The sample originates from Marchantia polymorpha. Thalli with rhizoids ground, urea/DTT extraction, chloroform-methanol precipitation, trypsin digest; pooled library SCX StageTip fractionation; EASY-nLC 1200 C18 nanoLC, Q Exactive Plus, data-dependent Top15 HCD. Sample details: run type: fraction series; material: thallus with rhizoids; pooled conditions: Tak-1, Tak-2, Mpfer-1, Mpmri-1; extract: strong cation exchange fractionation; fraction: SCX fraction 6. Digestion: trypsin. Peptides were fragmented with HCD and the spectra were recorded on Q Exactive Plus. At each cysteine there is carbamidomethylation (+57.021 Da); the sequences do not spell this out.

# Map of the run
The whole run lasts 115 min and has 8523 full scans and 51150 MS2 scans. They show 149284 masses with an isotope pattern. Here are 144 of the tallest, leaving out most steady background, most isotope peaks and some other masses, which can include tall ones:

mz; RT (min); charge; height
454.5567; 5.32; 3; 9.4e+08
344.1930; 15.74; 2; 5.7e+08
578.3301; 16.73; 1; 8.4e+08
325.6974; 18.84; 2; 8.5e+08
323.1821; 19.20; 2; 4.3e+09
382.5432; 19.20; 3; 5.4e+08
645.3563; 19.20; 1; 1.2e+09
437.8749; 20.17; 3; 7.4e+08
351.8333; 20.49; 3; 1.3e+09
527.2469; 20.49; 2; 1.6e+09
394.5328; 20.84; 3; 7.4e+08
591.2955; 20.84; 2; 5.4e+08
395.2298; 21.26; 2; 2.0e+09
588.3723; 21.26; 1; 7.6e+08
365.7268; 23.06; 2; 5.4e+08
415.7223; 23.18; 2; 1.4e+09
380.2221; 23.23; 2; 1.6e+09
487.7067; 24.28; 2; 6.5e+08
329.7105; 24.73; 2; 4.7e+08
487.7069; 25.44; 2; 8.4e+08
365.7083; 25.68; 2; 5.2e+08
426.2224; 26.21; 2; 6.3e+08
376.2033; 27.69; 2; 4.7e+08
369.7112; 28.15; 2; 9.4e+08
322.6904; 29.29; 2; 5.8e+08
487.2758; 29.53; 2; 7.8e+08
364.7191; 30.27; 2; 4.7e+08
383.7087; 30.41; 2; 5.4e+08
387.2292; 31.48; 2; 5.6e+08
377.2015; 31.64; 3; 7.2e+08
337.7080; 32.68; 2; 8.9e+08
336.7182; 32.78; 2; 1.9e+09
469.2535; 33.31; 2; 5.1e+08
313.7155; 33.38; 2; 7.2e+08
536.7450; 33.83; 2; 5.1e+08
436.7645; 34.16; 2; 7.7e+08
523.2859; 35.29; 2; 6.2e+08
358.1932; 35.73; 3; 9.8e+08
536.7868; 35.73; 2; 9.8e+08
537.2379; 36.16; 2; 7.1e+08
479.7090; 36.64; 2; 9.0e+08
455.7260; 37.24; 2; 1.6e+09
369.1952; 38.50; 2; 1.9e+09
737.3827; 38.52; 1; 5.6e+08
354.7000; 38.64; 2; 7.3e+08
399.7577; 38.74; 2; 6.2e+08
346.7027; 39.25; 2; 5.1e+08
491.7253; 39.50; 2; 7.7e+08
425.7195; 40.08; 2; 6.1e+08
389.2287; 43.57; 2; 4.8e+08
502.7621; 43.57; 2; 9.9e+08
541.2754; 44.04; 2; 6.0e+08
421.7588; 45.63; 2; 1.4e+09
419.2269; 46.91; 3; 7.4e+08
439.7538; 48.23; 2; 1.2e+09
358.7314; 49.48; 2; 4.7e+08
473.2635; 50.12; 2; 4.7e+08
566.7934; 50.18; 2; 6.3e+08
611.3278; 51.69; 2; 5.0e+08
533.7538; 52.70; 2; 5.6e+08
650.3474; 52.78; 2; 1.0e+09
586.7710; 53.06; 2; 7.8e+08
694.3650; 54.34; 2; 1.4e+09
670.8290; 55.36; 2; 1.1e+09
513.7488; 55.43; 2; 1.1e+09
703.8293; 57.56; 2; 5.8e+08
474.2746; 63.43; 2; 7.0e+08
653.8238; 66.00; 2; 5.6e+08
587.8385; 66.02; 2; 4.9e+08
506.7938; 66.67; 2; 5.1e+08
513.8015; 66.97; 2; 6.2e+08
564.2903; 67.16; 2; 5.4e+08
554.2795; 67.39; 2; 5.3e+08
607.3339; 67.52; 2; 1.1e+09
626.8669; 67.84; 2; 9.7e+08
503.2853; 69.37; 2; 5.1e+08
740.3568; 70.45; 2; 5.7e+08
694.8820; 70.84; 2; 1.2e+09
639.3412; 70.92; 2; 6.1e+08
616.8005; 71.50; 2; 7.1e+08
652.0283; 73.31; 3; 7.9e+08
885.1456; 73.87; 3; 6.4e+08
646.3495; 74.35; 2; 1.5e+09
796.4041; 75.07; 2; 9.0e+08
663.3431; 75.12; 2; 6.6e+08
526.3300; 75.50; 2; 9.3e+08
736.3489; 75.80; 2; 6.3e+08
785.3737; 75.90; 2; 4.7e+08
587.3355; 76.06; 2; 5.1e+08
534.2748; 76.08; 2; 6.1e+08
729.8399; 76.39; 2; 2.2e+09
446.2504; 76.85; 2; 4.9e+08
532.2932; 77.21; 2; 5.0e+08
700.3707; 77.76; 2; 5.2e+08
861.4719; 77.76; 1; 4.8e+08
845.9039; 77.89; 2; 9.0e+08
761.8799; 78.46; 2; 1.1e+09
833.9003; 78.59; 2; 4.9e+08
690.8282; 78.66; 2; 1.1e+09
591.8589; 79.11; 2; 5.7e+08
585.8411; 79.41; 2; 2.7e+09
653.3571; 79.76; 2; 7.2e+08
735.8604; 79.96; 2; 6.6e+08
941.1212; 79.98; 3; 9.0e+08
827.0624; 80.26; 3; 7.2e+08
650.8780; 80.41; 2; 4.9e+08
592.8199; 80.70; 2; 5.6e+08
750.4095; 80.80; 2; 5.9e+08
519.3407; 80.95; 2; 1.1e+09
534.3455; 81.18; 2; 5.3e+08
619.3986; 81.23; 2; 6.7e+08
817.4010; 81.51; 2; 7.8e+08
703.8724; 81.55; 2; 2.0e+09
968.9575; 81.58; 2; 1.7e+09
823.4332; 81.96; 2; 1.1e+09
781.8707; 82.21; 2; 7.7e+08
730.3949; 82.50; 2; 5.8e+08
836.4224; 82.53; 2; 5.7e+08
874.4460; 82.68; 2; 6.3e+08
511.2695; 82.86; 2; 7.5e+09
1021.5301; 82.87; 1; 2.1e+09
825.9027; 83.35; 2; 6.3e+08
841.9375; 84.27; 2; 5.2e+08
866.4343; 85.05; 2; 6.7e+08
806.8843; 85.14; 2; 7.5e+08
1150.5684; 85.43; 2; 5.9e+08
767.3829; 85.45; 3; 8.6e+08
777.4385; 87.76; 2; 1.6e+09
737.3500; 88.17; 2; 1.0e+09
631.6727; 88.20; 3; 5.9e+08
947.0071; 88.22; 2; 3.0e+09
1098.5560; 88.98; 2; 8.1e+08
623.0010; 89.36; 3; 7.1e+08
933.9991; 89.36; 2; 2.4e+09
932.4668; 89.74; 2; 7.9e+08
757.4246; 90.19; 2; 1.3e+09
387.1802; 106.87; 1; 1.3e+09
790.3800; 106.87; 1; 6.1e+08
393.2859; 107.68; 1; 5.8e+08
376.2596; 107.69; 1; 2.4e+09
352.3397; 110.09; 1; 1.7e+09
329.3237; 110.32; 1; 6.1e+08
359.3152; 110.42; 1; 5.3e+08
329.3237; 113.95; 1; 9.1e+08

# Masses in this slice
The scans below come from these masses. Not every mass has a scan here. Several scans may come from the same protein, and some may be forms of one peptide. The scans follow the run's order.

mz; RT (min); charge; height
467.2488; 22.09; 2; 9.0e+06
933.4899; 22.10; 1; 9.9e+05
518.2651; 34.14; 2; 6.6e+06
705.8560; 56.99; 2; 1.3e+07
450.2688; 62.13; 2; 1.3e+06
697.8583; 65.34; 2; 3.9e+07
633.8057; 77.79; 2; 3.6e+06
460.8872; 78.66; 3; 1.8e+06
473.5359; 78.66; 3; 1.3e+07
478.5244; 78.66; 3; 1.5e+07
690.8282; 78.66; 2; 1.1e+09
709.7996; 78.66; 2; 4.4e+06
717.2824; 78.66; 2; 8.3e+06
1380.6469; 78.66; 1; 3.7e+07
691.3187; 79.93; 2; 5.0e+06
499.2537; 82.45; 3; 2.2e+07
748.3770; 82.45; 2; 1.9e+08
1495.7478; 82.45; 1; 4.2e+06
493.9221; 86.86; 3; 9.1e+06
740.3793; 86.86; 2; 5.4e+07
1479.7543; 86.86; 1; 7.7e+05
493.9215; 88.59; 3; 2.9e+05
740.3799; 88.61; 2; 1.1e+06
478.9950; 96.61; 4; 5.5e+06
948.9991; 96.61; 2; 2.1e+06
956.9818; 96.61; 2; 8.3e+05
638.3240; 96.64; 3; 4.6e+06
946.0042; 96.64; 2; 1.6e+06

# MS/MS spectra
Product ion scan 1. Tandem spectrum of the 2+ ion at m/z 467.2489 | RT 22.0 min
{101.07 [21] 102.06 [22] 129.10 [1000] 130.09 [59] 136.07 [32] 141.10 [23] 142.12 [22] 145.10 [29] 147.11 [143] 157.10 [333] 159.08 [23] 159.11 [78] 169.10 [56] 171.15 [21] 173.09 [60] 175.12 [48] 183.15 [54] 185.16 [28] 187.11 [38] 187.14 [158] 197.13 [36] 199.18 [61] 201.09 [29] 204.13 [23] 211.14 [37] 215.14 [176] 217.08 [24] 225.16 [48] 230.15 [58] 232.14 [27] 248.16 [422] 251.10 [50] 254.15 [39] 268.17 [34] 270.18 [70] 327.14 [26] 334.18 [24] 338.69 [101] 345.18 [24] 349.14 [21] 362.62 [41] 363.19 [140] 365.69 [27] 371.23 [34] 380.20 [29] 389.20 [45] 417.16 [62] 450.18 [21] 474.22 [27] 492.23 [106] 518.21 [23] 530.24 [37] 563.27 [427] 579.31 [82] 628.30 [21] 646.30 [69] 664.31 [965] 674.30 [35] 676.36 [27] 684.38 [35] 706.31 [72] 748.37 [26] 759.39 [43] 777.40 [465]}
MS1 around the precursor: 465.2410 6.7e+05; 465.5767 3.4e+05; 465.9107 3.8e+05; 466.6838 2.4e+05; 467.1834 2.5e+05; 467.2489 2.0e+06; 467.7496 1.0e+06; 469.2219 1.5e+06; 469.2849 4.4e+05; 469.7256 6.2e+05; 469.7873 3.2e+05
Explained peaks:
102.06  imm(E)
129.10  a2
130.09  y1-NH3
145.10  int TA-CO
147.11  y1
157.10  b2
173.09  int TA
187.14  int IT-CO
197.13  int IT-H2O
201.09  int AE
215.14  int IT
217.08  int DT
230.15  y2-H2O
248.16  y2
270.18  b3
345.18  y3-H2O
363.19  y3
371.23  b4
380.20  y7-H2O 2+
389.20  y7 2+
417.16  int TAED
474.22  y4-H2O
492.23  y4
563.27  y5
646.30  y6-H2O
664.31  y6
759.39  y7-H2O
777.40  y7
Match: GVITAEDTK
Confidence: confident
Other contenders: none

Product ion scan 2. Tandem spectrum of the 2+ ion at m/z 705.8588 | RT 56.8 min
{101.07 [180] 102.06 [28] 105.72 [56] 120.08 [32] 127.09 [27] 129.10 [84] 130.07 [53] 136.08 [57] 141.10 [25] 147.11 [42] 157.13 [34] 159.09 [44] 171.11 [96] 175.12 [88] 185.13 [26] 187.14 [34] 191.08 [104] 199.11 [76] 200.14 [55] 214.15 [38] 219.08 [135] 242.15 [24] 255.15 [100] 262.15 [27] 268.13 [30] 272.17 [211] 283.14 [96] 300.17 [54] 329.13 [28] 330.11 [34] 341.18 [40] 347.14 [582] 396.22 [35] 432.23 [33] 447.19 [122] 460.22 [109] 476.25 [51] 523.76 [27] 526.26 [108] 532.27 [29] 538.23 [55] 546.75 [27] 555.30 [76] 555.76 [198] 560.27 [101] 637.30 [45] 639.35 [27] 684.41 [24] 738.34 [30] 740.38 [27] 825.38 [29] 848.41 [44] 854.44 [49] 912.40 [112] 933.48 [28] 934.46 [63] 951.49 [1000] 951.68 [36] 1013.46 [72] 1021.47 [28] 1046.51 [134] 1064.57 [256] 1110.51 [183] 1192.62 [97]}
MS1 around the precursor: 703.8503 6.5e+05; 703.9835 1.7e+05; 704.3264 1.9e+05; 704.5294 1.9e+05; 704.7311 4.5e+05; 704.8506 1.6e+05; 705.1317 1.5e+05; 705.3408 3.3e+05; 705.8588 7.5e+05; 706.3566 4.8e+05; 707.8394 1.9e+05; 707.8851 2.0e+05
Explained peaks:
101.07  imm(Q)
136.08  imm(Y)
175.12  y1
191.08  a2
214.15  int QL-CO
219.08  b2
242.15  int QL
262.15  y2
283.14  b3-CH4SO
329.13  b3-H2O
330.11  b3-NH3
347.14  b3
396.22  b4-CH4SO
432.23  a4
460.22  b4
476.25  y8 2+
526.26  y4
639.35  y5
740.38  y6
854.44  y7
933.48  y8-H2O
934.46  y8-NH3
951.49  y8
1064.57  y9
1192.62  y10
Match: M(ox)AQLPNTITYSR
Confidence: confident
Other contenders: none

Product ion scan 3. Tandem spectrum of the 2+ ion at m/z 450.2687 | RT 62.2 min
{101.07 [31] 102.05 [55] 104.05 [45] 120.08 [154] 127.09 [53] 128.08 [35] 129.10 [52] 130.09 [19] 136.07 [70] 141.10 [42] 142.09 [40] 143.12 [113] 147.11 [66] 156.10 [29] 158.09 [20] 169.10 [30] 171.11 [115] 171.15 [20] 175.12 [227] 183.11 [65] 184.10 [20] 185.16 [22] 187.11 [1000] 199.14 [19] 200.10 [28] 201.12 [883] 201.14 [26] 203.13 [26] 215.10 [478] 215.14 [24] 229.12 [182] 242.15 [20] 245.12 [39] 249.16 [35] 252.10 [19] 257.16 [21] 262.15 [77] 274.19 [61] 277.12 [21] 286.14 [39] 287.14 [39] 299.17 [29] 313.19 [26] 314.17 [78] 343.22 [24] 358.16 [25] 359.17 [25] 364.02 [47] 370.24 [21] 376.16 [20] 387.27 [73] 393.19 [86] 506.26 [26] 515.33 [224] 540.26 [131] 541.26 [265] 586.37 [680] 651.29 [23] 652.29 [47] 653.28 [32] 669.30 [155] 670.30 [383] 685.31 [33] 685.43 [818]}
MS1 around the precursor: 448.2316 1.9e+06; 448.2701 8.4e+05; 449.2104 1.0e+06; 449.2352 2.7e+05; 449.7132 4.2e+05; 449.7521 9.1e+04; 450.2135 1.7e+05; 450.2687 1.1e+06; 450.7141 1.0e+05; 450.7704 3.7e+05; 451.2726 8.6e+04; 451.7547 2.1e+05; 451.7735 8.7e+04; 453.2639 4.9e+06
Explained peaks:
101.07  imm(Q)
143.12  int VA-CO
158.09  y1-NH3
171.11  int VA
171.15  int VV-CO
175.12  y1
187.11  a2
199.14  int VV
200.10  int AQ
215.10  b2
242.15  int QL
257.16  y2-NH3
274.19  y2
299.17  int VAQ
313.19  int AQL
314.17  b3
343.22  y6 2+
370.24  y3-NH3
387.27  y3
515.33  y4
586.37  y5
685.43  y6
Match: N(deam)VVAQLVR
Confidence: confident
Other contenders: none

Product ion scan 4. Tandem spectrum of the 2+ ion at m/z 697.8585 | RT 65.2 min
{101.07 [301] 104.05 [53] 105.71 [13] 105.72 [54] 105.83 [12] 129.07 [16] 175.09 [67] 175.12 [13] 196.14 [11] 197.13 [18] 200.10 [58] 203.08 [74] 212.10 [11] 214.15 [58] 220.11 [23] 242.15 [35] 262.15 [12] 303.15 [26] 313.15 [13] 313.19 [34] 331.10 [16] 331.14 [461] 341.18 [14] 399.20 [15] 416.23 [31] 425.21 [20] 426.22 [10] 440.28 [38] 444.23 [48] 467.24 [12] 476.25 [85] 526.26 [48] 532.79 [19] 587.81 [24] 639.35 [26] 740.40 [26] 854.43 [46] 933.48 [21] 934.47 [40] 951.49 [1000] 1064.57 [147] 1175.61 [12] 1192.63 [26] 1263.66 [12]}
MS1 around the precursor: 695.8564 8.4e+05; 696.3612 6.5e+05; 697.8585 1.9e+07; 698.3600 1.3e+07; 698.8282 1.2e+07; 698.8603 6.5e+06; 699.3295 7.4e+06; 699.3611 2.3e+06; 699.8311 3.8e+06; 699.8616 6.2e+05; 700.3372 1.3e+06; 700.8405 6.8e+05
Against scan 2, the neutral mass is about 16.00 Da lighter. Recurring here: scan 2's y4, y5, y6, y7, y8, y8 2+, y9 and y10. Moved by the same mass: scan 2's b2 to 203.08, b3 to 331.14, b4 to 444.23.
Explained peaks:
101.07  imm(Q)
104.05  imm(M)
175.09  a2
175.12  y1
200.10  int AQ
203.08  b2
212.10  int PN
214.15  int QL-CO
242.15  int QL
262.15  y2
303.15  a3
313.19  int AQL
331.14  b3
416.23  a4
425.21  y3
444.23  b4
467.24  y8-H2O 2+
476.25  y8 2+
526.26  y4
532.79  y9 2+
587.81  y10-H2O 2+
639.35  y5
740.40  y6
854.43  y7
933.48  y8-H2O
934.47  y8-NH3
951.49  y8
1064.57  y9
1175.61  y10-NH3
1192.63  y10
1263.66  y11
Match: MAQLPNTITYSR
Confidence: confident
Other contenders: none

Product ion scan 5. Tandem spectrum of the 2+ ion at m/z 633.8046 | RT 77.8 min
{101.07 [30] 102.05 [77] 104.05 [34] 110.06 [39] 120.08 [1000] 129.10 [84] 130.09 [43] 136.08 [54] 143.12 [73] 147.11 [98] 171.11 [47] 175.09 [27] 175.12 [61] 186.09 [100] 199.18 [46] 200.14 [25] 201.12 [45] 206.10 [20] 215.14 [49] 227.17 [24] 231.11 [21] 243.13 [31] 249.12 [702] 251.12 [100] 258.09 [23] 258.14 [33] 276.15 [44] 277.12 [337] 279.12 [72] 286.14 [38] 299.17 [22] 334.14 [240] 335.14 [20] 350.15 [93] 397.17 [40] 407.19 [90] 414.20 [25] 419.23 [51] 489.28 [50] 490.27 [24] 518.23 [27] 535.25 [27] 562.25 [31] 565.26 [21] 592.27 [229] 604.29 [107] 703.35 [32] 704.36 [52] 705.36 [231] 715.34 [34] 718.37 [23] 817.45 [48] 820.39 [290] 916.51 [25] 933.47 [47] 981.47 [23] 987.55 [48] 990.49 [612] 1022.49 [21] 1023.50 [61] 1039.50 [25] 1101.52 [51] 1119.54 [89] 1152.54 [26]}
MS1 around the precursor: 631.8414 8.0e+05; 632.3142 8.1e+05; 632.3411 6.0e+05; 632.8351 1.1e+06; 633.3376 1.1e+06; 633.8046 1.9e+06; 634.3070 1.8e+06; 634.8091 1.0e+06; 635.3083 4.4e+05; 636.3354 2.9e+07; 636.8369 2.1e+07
Explained peaks:
101.07  imm(Q)
102.05  imm(E)
104.05  imm(M)
120.08  imm(F)
129.10  y1-H2O
130.09  y1-NH3
143.12  int GL-CO
147.11  y1
171.11  int GL
249.12  a2
258.14  y2-H2O
276.15  y2
277.12  b2
286.14  int GLD
299.17  int LGQ
334.14  b3
407.19  y3
414.20  int DLGQ
518.23  y4-NH3
535.25  y4
562.25  b5
592.27  y5
705.36  y6
820.39  y7
933.47  y8
990.49  y9
1101.52  y10-H2O
1119.54  y10
Match: FEGLDLGQMEK
Confidence: confident
Other contenders: none

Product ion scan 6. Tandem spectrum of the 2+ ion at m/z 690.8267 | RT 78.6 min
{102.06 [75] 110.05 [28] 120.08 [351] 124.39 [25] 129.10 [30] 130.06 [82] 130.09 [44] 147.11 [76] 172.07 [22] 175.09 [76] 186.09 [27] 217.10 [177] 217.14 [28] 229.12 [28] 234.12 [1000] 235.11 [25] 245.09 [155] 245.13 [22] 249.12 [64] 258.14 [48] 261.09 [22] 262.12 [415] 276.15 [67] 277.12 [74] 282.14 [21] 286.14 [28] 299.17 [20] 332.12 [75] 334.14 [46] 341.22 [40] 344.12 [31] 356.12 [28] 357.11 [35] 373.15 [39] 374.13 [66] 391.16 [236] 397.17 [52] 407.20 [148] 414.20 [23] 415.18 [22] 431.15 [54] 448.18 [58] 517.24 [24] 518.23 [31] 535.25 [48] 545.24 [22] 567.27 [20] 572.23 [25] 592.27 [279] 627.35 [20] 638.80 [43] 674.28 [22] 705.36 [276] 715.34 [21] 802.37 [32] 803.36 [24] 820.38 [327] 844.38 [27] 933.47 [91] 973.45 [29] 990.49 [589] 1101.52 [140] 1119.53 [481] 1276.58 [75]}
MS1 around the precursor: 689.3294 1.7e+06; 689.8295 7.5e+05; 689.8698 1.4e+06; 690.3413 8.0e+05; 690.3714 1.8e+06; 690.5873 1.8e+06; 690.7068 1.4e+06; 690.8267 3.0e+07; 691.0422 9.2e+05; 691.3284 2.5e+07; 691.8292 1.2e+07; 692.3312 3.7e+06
Against scan 5, the neutral mass is about 114.04 Da heavier. The peaks in common include that scan's y3, y4, y5, y6, y7, y8, y9 and y10. Moved by the same mass: scan 5's b2 to 391.16 (b3 here), b3 to 448.18 (b4 here).
Explained peaks:
102.06  imm(E)
120.08  imm(F)
129.10  y1-H2O
130.09  y1-NH3
147.11  y1
186.09  int GQ
229.12  int LD
234.12  a2
245.09  b2-NH3
249.12  int FE-CO
258.14  y2-H2O
261.09  int ME
262.12  b2
276.15  y2
277.12  int FE
286.14  int GLD
299.17  int LGQ
334.14  int FEG
373.15  b3-H2O
374.13  b3-NH3
391.16  b3
407.20  y3
414.20  int DLGQ
415.18  int EGLD
431.15  b4-NH3
448.18  b4
517.24  y4-H2O
518.23  y4-NH3
535.25  y4
592.27  y5
705.36  y6
802.37  y7-H2O
803.36  y7-NH3
820.38  y7
933.47  y8
990.49  y9
1101.52  y10-H2O
1119.53  y10
Match: NFEGLDLGQMEK
Confidence: confident
Other contenders: none

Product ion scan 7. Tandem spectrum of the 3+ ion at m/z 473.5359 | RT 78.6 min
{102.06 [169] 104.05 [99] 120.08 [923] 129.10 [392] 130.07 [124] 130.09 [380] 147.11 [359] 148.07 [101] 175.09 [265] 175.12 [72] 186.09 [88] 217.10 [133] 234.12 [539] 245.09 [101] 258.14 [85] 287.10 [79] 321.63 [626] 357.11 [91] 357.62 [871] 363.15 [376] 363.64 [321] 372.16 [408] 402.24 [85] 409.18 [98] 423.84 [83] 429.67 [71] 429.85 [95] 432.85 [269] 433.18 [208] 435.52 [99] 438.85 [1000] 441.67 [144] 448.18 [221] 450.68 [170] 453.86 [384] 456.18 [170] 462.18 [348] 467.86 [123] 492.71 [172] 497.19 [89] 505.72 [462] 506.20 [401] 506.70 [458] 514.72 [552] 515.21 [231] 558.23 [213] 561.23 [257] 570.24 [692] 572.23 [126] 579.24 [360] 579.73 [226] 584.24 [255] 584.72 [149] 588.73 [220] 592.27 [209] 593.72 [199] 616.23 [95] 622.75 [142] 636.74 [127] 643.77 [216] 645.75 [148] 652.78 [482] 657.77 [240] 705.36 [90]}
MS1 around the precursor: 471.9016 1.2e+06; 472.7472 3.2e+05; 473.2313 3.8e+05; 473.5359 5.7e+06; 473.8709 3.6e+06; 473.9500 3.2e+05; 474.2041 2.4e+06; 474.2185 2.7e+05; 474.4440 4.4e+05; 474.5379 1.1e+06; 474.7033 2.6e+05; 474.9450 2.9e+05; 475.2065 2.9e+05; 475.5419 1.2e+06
Relative to scan 6, the neutral mass is about 37.95 Da heavier. Recurring here: that scan's b4, y1, y5 and y6.
Explained peaks:
102.06  imm(E)
104.05  imm(M)
120.08  imm(F)
129.10  y1-H2O
130.09  y1-NH3
147.11  y1
234.12  a2
245.09  b2-NH3
258.14  y2-H2O
429.67  y7 2+
435.52  y11 3+
448.18  b4
467.86  prec-NH3 3+
505.72  y9-H2O 2+
514.72  y9 2+
570.24  y10-H2O 2+
579.24  y10 2+
592.27  y5
643.77  y11-H2O 2+
652.78  y11 2+
705.36  y6
Match: NFEGLDLGQMEK + a calcium ion in place of two protons (+37.947 Da) (site open)
Confidence: probable
Other contenders: none

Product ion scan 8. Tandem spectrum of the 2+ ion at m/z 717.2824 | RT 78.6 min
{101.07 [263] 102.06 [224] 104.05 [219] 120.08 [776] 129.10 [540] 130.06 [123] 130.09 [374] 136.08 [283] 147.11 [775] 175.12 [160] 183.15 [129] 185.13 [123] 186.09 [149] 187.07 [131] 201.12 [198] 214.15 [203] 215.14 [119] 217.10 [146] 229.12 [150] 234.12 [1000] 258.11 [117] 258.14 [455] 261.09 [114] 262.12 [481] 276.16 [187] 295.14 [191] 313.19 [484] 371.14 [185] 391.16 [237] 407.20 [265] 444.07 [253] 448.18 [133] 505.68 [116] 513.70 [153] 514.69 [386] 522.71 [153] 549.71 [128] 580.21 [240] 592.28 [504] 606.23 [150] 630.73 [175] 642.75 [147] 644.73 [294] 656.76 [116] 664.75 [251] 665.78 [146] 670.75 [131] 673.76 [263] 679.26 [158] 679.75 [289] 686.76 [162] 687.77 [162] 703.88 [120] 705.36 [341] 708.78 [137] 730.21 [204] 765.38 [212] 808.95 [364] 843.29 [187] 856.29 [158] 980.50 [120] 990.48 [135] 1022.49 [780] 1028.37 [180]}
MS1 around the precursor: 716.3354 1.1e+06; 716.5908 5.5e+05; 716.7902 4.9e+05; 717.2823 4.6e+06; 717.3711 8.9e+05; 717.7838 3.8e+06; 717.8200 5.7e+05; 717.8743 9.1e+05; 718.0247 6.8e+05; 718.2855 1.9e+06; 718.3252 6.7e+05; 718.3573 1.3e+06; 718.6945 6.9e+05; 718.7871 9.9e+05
Against scan 6, the neutral mass is about 52.91 Da heavier. Recurring here: that scan's b2, b3, b4, y1, y2, y3, y5 and y6.
Explained peaks:
101.07  imm(Q)
102.06  imm(E)
104.05  imm(M)
120.08  imm(F)
129.10  y1-H2O
130.09  y1-NH3
147.11  y1
234.12  a2
258.14  y2-H2O
262.12  b2
276.16  y2
391.16  b3
407.20  y3
448.18  b4
592.28  y5
705.36  y6
Match: NFEGLDLGQMEK plus an iron(III) ion in place of three protons (+52.911 Da), site not determined
Confidence: probable
Other contenders: none

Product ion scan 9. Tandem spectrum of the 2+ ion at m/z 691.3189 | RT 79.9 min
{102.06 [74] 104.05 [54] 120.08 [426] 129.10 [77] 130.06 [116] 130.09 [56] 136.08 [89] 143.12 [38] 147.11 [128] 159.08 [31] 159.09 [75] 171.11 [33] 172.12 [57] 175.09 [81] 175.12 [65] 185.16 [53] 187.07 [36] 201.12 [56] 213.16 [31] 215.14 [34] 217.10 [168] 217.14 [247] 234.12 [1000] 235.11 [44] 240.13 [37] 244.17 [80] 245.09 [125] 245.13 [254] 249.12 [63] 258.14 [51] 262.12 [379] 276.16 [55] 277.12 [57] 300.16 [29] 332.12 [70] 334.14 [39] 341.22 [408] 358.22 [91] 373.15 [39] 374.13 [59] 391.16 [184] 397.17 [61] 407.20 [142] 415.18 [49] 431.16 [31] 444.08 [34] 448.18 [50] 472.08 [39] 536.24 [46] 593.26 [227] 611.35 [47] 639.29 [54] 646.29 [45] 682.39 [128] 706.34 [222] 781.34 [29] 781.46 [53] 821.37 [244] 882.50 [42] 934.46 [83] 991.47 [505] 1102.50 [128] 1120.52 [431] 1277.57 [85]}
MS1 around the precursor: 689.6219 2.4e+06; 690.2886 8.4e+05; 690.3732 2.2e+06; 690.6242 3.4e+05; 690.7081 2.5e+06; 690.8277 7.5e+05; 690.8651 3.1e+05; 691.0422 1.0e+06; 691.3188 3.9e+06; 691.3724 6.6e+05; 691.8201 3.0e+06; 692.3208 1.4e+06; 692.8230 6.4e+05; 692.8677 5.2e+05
Compared with scan 6, the neutral mass is about 0.98 Da heavier. Shared peaks include scan 6's b2, b3, b4, y1, y2 and y3. Shifted by that mass: scan 6's y4 to 536.24, y5 to 593.26, y6 to 706.34, y7 to 821.37, y8 to 934.46.
Explained peaks:
102.06  imm(E)
104.05  imm(M)
120.08  imm(F)
129.10  y1-H2O
130.09  y1-NH3
143.12  int GL-CO
147.11  y1
159.08  int EG-CO
171.11  int GL
187.07  int EG
234.12  a2
245.09  b2-NH3
249.12  int FE-CO
258.14  y2-H2O
262.12  b2
276.16  y2
277.12  int FE
300.16  int EGL
334.14  int FEG
373.15  b3-H2O
374.13  b3-NH3
391.16  b3
407.20  y3
415.18  int EGLD
431.16  b4-NH3
448.18  b4
536.24  y4
593.26  y5
706.34  y6
821.37  y7
934.46  y8
991.47  y9
1102.50  y10-H2O
1120.52  y10
Match: NFEGLDLGQ(deam)MEK
Confidence: confident
Other contenders: none

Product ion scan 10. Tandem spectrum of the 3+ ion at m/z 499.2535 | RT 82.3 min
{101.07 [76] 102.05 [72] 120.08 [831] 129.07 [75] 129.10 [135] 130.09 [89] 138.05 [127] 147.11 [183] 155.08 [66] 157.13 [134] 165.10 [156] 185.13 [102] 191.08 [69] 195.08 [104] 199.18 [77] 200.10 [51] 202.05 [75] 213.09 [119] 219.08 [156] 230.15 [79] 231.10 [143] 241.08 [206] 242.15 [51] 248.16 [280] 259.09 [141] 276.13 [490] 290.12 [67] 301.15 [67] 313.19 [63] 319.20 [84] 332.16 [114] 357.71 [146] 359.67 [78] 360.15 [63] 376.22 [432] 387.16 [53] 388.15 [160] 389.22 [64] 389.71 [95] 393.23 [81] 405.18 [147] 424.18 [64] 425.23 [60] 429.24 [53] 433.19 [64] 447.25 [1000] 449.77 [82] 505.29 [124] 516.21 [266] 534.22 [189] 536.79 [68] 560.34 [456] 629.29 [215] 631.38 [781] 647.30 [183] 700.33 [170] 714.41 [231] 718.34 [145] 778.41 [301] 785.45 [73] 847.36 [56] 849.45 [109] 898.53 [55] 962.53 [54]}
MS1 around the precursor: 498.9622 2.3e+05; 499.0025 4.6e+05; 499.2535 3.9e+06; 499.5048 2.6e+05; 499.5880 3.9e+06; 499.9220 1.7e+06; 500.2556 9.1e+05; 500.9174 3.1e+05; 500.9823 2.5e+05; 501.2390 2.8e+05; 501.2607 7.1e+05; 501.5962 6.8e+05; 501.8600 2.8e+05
Explained peaks:
101.07  imm(Q)
102.05  a1
120.08  imm(F)
129.07  int AG
129.10  y1-H2O
130.09  y1-NH3
147.11  y1
157.13  int LA-CO
185.13  int LA
191.08  int AM(ox)-CO
200.10  int AGA
219.08  int AM(ox)
230.15  y2-H2O
231.10  a2
241.08  b2-H2O
242.15  int QL
248.16  y2
259.09  b2
276.13  int FQ
290.12  int AM(ox)A
301.15  int AGAT
313.19  int QLA
319.20  y3
332.16  int LAM(ox)
357.71  y8-CH4SO 2+
376.22  y4
387.16  int EFQ-H2O
388.15  b3-H2O
389.22  int FQL
389.71  y8 2+
393.23  y9-CH4SO 2+
405.18  int EFQ
425.23  y9 2+
429.24  y5-H2O
447.25  y5
516.21  b4-H2O
534.22  b4
536.79  y11-H2O 2+
560.34  y6
629.29  b5-H2O
631.38  y7
647.30  b5
700.33  b6-H2O
714.41  y8-CH4SO
718.34  b6
778.41  y8
785.45  y9-CH4SO
847.36  b7-H2O
849.45  y9
898.53  y10-CH4SO
962.53  y10
Match: EEFQLAM(ox)ALAGATK
Confidence: confident
Other contenders: none

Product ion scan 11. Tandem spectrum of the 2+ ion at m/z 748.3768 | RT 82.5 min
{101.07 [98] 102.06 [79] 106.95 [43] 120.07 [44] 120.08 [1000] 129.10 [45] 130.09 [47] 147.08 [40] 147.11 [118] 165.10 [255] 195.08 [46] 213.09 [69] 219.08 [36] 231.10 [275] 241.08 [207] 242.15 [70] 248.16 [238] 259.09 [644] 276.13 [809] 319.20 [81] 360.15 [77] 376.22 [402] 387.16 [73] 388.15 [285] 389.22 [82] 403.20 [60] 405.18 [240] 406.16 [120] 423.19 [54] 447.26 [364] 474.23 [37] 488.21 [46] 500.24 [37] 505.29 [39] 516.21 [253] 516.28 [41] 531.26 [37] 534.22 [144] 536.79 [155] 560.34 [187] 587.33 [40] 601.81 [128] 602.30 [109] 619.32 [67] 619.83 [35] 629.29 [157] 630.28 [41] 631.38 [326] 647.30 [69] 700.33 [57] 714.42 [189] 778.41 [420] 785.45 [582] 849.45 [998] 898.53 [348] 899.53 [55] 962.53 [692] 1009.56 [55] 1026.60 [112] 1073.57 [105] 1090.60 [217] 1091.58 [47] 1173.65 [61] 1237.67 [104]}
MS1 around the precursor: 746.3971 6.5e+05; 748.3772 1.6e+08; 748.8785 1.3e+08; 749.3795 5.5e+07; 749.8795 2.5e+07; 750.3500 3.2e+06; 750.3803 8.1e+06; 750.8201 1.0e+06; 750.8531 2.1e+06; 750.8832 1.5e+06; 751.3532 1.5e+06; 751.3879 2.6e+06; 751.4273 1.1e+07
The same neutral mass as scan 10, at another charge and at about the same time. Shared peaks include scan 10's y3, y4, y5, y6, y7, y8, y9 and y10.
Explained peaks:
101.07  imm(Q)
102.06  a1
120.08  imm(F)
129.10  y1-H2O
130.09  y1-NH3
147.11  y1
219.08  int AM(ox)
231.10  a2
241.08  b2-H2O
242.15  int QL
248.16  y2
259.09  b2
276.13  int FQ
319.20  y3
376.22  y4
387.16  int EFQ-H2O
388.15  b3-H2O
389.22  int FQL
403.20  int LAM(ox)A
405.18  int EFQ
406.16  b3
447.26  y5
516.21  b4-H2O
534.22  b4
536.79  y11-H2O 2+
560.34  y6
629.29  b5-H2O
631.38  y7
647.30  b5
700.33  b6-H2O
714.42  y8-CH4SO
778.41  y8
785.45  y9-CH4SO
849.45  y9
898.53  y10-CH4SO
962.53  y10
1073.57  y11-NH3
1090.60  y11
1173.65  y12-CH4SO
1237.67  y12
Match: EEFQLAM(ox)ALAGATK
Confidence: confident
Other contenders: none

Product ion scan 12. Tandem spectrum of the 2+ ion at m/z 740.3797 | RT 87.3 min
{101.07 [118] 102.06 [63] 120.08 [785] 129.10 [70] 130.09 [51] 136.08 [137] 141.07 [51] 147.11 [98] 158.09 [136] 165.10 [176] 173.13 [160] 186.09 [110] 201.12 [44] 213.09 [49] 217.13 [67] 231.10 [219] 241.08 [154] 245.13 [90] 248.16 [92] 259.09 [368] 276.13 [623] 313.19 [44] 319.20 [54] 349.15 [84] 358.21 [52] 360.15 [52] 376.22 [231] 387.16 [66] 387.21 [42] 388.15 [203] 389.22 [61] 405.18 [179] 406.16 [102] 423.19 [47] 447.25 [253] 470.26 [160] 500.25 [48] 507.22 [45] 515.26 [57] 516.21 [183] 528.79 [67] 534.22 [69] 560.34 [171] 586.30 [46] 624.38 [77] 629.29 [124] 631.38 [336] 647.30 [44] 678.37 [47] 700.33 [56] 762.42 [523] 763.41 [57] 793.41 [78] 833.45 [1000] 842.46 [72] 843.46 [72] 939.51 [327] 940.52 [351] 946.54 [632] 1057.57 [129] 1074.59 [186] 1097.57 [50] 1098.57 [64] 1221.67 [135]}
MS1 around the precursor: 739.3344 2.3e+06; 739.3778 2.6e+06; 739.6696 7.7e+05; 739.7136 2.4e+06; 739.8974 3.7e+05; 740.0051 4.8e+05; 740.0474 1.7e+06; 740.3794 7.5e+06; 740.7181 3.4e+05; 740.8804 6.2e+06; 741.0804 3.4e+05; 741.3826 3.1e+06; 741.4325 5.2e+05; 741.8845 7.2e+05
Relative to scan 10, the neutral mass is about 15.99 Da lighter. The peaks in common include scan 10's b5, y1, y2, y3, y4, y5, y6 and y7. Shifted by that mass: that scan's y8 to 762.42, y9 to 833.45, y10 to 946.54.
Explained peaks:
101.07  imm(Q)
102.06  a1
120.08  imm(F)
129.10  y1-H2O
130.09  y1-NH3
147.11  y1
231.10  a2
241.08  b2-H2O
248.16  y2
259.09  b2
276.13  int FQ
313.19  int QLA
319.20  y3
358.21  y4-H2O
376.22  y4
387.16  int EFQ-H2O
387.21  int LAMA
388.15  b3-H2O
389.22  int FQL
405.18  int EFQ
406.16  b3
447.25  y5
516.21  b4-H2O
528.79  y11-H2O 2+
534.22  b4
560.34  y6
629.29  b5-H2O
631.38  y7
647.30  b5
700.33  b6-H2O
762.42  y8
833.45  y9
946.54  y10
1057.57  y11-NH3
1074.59  y11
1221.67  y12
Match: EEFQLAMALAGATK
Confidence: confident
Other contenders: none

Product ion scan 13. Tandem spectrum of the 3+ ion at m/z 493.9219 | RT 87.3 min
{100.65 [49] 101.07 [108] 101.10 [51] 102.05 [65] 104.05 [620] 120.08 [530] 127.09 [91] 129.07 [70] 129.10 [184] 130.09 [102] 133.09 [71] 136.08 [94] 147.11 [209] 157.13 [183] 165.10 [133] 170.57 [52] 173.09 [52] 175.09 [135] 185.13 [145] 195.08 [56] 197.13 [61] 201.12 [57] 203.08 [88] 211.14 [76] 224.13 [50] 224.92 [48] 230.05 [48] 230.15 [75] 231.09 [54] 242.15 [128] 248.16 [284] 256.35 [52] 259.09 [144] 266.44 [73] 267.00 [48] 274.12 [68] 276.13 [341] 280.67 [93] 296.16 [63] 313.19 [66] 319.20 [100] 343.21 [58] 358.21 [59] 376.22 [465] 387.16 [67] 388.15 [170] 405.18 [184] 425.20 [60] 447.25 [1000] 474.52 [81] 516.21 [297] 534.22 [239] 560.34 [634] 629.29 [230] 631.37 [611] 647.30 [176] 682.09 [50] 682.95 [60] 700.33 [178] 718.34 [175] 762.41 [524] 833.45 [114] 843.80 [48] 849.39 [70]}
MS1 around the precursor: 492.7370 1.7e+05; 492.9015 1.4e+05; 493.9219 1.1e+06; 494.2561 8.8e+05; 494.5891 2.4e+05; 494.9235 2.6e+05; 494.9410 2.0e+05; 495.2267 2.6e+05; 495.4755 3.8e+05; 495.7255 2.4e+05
Same neutral mass as scan 12, in a different charge state and at about the same time. The peaks in common include that scan's y2, y3, y4, y5, y6, y7, y8 and y9.
Explained peaks:
101.07  imm(Q)
102.05  a1
104.05  imm(M)
120.08  imm(F)
129.07  int AG
129.10  y1-H2O
130.09  y1-NH3
147.11  y1
157.13  int LA-CO
173.09  int AT
175.09  int AM-CO
185.13  int LA
203.08  int AM
224.13  y5 2+
230.15  y2-H2O
231.09  a2
242.15  int QL
248.16  y2
259.09  b2
274.12  int AMA
276.13  int FQ
280.67  y6 2+
313.19  int QLA
319.20  y3
358.21  y4-H2O
376.22  y4
388.15  b3-H2O
405.18  int EFQ
447.25  y5
516.21  b4-H2O
534.22  b4
560.34  y6
629.29  b5-H2O
631.37  y7
647.30  b5
700.33  b6-H2O
718.34  b6
762.41  y8
833.45  y9
Match: EEFQLAMALAGATK
Confidence: confident
Other contenders: none

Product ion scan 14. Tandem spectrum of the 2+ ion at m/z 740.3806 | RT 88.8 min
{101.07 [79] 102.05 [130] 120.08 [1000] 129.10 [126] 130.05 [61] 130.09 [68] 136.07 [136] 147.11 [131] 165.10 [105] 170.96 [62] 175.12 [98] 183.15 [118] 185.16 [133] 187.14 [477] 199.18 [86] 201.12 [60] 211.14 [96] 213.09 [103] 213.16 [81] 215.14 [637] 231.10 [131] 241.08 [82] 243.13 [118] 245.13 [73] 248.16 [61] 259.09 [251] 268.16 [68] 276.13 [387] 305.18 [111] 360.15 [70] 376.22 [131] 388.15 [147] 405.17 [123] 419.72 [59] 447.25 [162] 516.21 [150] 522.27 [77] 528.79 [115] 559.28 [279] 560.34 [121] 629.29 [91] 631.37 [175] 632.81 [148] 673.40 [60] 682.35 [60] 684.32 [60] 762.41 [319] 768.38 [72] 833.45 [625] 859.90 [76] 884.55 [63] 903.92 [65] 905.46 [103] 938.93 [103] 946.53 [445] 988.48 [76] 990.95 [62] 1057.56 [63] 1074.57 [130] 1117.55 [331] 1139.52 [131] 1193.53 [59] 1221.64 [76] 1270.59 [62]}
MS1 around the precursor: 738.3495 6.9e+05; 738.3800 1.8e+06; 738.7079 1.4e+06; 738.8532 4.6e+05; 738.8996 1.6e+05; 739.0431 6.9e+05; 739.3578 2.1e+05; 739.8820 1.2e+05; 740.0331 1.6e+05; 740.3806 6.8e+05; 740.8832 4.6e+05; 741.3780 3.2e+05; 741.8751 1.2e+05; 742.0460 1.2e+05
The same precursor as scan 12, but 2 min later. Shared peaks include scan 12's y2, y4, y5, y6, y7, y8, y9 and y10.
Explained peaks:
101.07  imm(Q)
102.05  a1
120.08  imm(F)
129.10  y1-H2O
130.09  y1-NH3
147.11  y1
231.10  a2
241.08  b2-H2O
248.16  y2
259.09  b2
276.13  int FQ
376.22  y4
388.15  b3-H2O
405.17  int EFQ
447.25  y5
516.21  b4-H2O
528.79  y11-H2O 2+
560.34  y6
629.29  b5-H2O
631.37  y7
762.41  y8
833.45  y9
946.53  y10
1057.56  y11-NH3
Match: EEFQLAMALAGATK
Confidence: confident
Other contenders: none

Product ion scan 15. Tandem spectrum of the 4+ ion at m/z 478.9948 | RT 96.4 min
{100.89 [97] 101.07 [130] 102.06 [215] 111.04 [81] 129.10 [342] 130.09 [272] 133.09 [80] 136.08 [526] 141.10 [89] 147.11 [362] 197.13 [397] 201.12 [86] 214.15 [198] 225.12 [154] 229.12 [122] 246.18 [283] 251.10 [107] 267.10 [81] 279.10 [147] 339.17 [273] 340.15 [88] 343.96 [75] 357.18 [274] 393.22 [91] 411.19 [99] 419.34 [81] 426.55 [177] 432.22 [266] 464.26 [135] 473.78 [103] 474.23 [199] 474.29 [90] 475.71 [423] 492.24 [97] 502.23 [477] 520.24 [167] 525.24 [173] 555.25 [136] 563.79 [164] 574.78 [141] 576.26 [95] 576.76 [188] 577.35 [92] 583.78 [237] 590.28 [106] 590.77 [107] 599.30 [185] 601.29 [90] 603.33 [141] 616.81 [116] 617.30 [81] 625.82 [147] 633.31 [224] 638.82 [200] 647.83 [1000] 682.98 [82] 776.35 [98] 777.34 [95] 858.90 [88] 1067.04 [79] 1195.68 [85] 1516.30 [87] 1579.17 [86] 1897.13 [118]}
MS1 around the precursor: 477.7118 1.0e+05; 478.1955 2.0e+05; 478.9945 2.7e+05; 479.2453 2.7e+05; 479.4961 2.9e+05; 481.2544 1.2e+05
Explained peaks:
101.07  a1
102.06  imm(E)
129.10  y1-H2O
130.09  y1-NH3
136.08  imm(Y)
147.11  y1
197.13  int VP
201.12  int IS
214.15  a2
225.12  b2-NH3
229.12  int LD
246.18  y2
251.10  int DY-CO
279.10  int DY
339.17  b3-H2O
340.15  b3-NH3
357.18  b3
474.29  y4
492.24  a4
502.23  b4-H2O
520.24  b4
563.79  y10 2+
599.30  y11 2+
601.29  b5-H2O
638.82  y12-H2O 2+
647.83  y12 2+
Match: QLDYVPATISALEEVVK, carrying a calcium ion in place of two protons (+37.947 Da) at an undetermined site
Confidence: probable
Other contenders: none

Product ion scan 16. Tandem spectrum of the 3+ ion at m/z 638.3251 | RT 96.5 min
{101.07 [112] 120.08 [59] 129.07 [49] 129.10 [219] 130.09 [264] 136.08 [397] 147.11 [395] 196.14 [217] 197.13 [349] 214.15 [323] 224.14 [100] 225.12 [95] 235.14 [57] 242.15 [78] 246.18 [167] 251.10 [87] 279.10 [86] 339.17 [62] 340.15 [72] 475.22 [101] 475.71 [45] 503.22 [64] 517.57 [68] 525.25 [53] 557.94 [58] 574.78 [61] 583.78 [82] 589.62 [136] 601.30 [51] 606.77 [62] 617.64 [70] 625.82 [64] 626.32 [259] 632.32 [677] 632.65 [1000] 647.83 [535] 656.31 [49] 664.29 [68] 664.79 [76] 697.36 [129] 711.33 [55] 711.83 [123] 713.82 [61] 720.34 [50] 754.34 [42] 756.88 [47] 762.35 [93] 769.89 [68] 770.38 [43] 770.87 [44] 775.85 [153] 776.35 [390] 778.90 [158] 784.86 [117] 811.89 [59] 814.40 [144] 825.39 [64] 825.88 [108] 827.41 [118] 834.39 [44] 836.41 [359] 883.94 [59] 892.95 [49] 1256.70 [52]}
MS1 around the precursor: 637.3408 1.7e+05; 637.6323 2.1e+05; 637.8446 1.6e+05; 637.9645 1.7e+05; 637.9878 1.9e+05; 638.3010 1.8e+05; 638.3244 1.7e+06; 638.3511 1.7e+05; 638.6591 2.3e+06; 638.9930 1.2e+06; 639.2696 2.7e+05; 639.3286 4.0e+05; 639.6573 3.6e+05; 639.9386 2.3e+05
Explained peaks:
101.07  a1
129.10  y1-H2O
130.09  y1-NH3
136.08  imm(Y)
147.11  y1
197.13  int VP
214.15  a2
224.14  b2-H2O
225.12  b2-NH3
242.15  b2
246.18  y2
251.10  int DY-CO
279.10  int DY
339.17  b3-H2O
340.15  b3-NH3
475.22  int DYVP
503.22  b4-NH3
557.94  y15 3+
601.30  b5-H2O
632.32  prec-H2O 3+
632.65  prec-NH3 3+
647.83  y12 2+
697.36  y13 2+
769.89  y14-H2O 2+
778.90  y14 2+
827.41  y15-H2O 2+
836.41  y15 2+
892.95  y16 2+
Match: QLDYVPATISALEEVVK plus a calcium ion in place of two protons (+37.947 Da), site not determined
Confidence: possible
Other contenders: none

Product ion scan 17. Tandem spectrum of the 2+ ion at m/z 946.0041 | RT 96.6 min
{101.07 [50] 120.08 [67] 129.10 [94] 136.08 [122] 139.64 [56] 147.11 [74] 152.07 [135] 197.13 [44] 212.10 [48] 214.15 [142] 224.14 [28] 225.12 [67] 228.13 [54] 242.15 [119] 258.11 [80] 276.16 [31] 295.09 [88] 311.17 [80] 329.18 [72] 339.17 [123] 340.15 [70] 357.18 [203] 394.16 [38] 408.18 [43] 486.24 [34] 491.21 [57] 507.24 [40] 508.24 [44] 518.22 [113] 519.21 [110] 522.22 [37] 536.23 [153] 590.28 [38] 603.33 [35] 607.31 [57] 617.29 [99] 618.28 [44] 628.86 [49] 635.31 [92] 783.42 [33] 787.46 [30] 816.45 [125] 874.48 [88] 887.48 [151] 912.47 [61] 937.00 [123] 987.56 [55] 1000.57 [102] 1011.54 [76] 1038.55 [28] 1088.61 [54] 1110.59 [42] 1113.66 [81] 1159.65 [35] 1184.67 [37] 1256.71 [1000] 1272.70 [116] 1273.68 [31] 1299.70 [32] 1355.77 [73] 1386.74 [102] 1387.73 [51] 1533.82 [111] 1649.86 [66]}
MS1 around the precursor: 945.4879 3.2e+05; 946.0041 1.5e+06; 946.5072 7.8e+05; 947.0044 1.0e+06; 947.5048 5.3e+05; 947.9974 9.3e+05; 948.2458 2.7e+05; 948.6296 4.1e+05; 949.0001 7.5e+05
Explained peaks: none
Match: no reliable match

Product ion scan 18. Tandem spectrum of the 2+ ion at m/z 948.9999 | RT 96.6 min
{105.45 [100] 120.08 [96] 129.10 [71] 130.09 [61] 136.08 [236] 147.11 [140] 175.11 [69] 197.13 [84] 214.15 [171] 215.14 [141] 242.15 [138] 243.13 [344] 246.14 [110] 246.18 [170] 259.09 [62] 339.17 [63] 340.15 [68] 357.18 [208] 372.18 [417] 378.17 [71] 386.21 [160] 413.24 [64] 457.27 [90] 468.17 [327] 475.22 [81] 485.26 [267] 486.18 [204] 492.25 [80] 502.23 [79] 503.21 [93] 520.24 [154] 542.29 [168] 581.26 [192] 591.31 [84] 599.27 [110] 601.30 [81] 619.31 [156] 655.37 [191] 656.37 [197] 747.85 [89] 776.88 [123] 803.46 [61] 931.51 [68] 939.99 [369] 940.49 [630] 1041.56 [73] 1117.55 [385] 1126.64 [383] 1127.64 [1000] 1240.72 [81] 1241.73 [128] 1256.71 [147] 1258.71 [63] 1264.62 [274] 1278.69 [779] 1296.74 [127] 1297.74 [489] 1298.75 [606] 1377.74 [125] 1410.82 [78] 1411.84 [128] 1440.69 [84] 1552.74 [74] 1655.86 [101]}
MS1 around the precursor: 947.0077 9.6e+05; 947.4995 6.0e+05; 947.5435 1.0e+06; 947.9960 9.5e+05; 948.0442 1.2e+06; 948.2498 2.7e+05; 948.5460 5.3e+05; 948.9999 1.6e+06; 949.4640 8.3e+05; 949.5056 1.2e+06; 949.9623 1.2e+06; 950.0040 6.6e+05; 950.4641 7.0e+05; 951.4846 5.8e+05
Explained peaks:
129.10  y1-H2O
130.09  y1-NH3
136.08  imm(Y)
147.11  y1
214.15  a2
242.15  b2
246.18  y2
339.17  b3-H2O
340.15  b3-NH3
357.18  b3
378.17  int DYV
457.27  y4-NH3
475.22  int DYVP
492.25  a4
502.23  b4-H2O
503.21  b4-NH3
520.24  b4
591.31  a5
601.30  b5-H2O
619.31  b5
939.99  prec-H2O 2+
940.49  prec-NH3 2+
1278.69  y12
1377.74  y13
1552.74  b14
1655.86  y15
Match: QLDYVPATISALEEVVK + a sodium ion in place of a proton (+21.982 Da) (site open)
Confidence: possible
Other contenders: none

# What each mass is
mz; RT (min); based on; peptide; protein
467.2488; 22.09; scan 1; GVITAEDTK; (S)-2-hydroxy-acid oxidase (A0AAF6AK88)
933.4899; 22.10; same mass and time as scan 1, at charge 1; GVITAEDTK; (S)-2-hydroxy-acid oxidase (A0AAF6AK88)
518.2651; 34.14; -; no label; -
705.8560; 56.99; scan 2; M(ox)AQLPNTITYSR; (S)-2-hydroxy-acid oxidase (A0AAF6AK88)
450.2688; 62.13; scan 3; N(deam)VVAQLVR; (S)-2-hydroxy-acid oxidase (A0AAF6AK88)
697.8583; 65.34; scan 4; MAQLPNTITYSR; (S)-2-hydroxy-acid oxidase (A0AAF6AK88)
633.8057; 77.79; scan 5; FEGLDLGQMEK; (S)-2-hydroxy-acid oxidase (A0AAF6AK88)
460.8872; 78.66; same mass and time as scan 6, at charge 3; NFEGLDLGQMEK; (S)-2-hydroxy-acid oxidase (A0AAF6AK88)
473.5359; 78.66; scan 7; NFEGLDLGQMEK + a calcium ion in place of two protons (+37.947 Da) (site open); (S)-2-hydroxy-acid oxidase (A0AAF6AK88)
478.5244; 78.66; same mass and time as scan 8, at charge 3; NFEGLDLGQMEK and an iron(III) ion in place of three protons (+52.911 Da), position not fixed by the fragments; (S)-2-hydroxy-acid oxidase (A0AAF6AK88)
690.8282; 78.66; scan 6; NFEGLDLGQMEK; (S)-2-hydroxy-acid oxidase (A0AAF6AK88)
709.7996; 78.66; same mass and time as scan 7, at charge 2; NFEGLDLGQMEK with a calcium ion in place of two protons (+37.947 Da) (unlocalised); (S)-2-hydroxy-acid oxidase (A0AAF6AK88)
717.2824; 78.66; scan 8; NFEGLDLGQMEK and an iron(III) ion in place of three protons (+52.911 Da), position not fixed by the fragments; (S)-2-hydroxy-acid oxidase (A0AAF6AK88)
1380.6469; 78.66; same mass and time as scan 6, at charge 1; NFEGLDLGQMEK; (S)-2-hydroxy-acid oxidase (A0AAF6AK88)
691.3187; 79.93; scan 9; NFEGLDLGQ(deam)MEK; (S)-2-hydroxy-acid oxidase (A0AAF6AK88)
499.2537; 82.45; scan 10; EEFQLAM(ox)ALAGATK; (S)-2-hydroxy-acid oxidase (A0AAF6AK88)
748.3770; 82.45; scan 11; EEFQLAM(ox)ALAGATK; (S)-2-hydroxy-acid oxidase (A0AAF6AK88)
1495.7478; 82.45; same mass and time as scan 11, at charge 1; EEFQLAM(ox)ALAGATK; (S)-2-hydroxy-acid oxidase (A0AAF6AK88)
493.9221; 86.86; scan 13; EEFQLAMALAGATK; (S)-2-hydroxy-acid oxidase (A0AAF6AK88)
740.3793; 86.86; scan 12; EEFQLAMALAGATK; (S)-2-hydroxy-acid oxidase (A0AAF6AK88)
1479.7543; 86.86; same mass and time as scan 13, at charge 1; EEFQLAMALAGATK; (S)-2-hydroxy-acid oxidase (A0AAF6AK88)
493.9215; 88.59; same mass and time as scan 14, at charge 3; EEFQLAMALAGATK; (S)-2-hydroxy-acid oxidase (A0AAF6AK88)
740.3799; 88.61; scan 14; EEFQLAMALAGATK; (S)-2-hydroxy-acid oxidase (A0AAF6AK88)
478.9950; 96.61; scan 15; QLDYVPATISALEEVVK + a calcium ion in place of two protons (+37.947 Da) (site open); (S)-2-hydroxy-acid oxidase (A0AAF6AK88)
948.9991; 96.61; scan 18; QLDYVPATISALEEVVK plus a sodium ion in place of a proton (+21.982 Da), site not determined (only a guess); (S)-2-hydroxy-acid oxidase (A0AAF6AK88), if the peptide is right
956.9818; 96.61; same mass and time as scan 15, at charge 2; QLDYVPATISALEEVVK and a calcium ion in place of two protons (+37.947 Da), position not fixed by the fragments; (S)-2-hydroxy-acid oxidase (A0AAF6AK88)
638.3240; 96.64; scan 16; QLDYVPATISALEEVVK with a calcium ion in place of two protons (+37.947 Da) (unlocalised) (only a guess); (S)-2-hydroxy-acid oxidase (A0AAF6AK88), if the peptide is right
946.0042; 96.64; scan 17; no label; -

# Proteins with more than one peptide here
- Scans 1, 2, 3, 4, 5, 6, 7, 8, 9, 10, 11, 12, 13, 14 and 15: 7 peptides of (S)-2-hydroxy-acid oxidase (Mp_1g01210, A0AAF6AK88). These scans cover residues 140-147, 187-198, 236-244, 263-279, 337-350 and 366-377 of its 378 residues. Scans 16 and 18 may belong here too.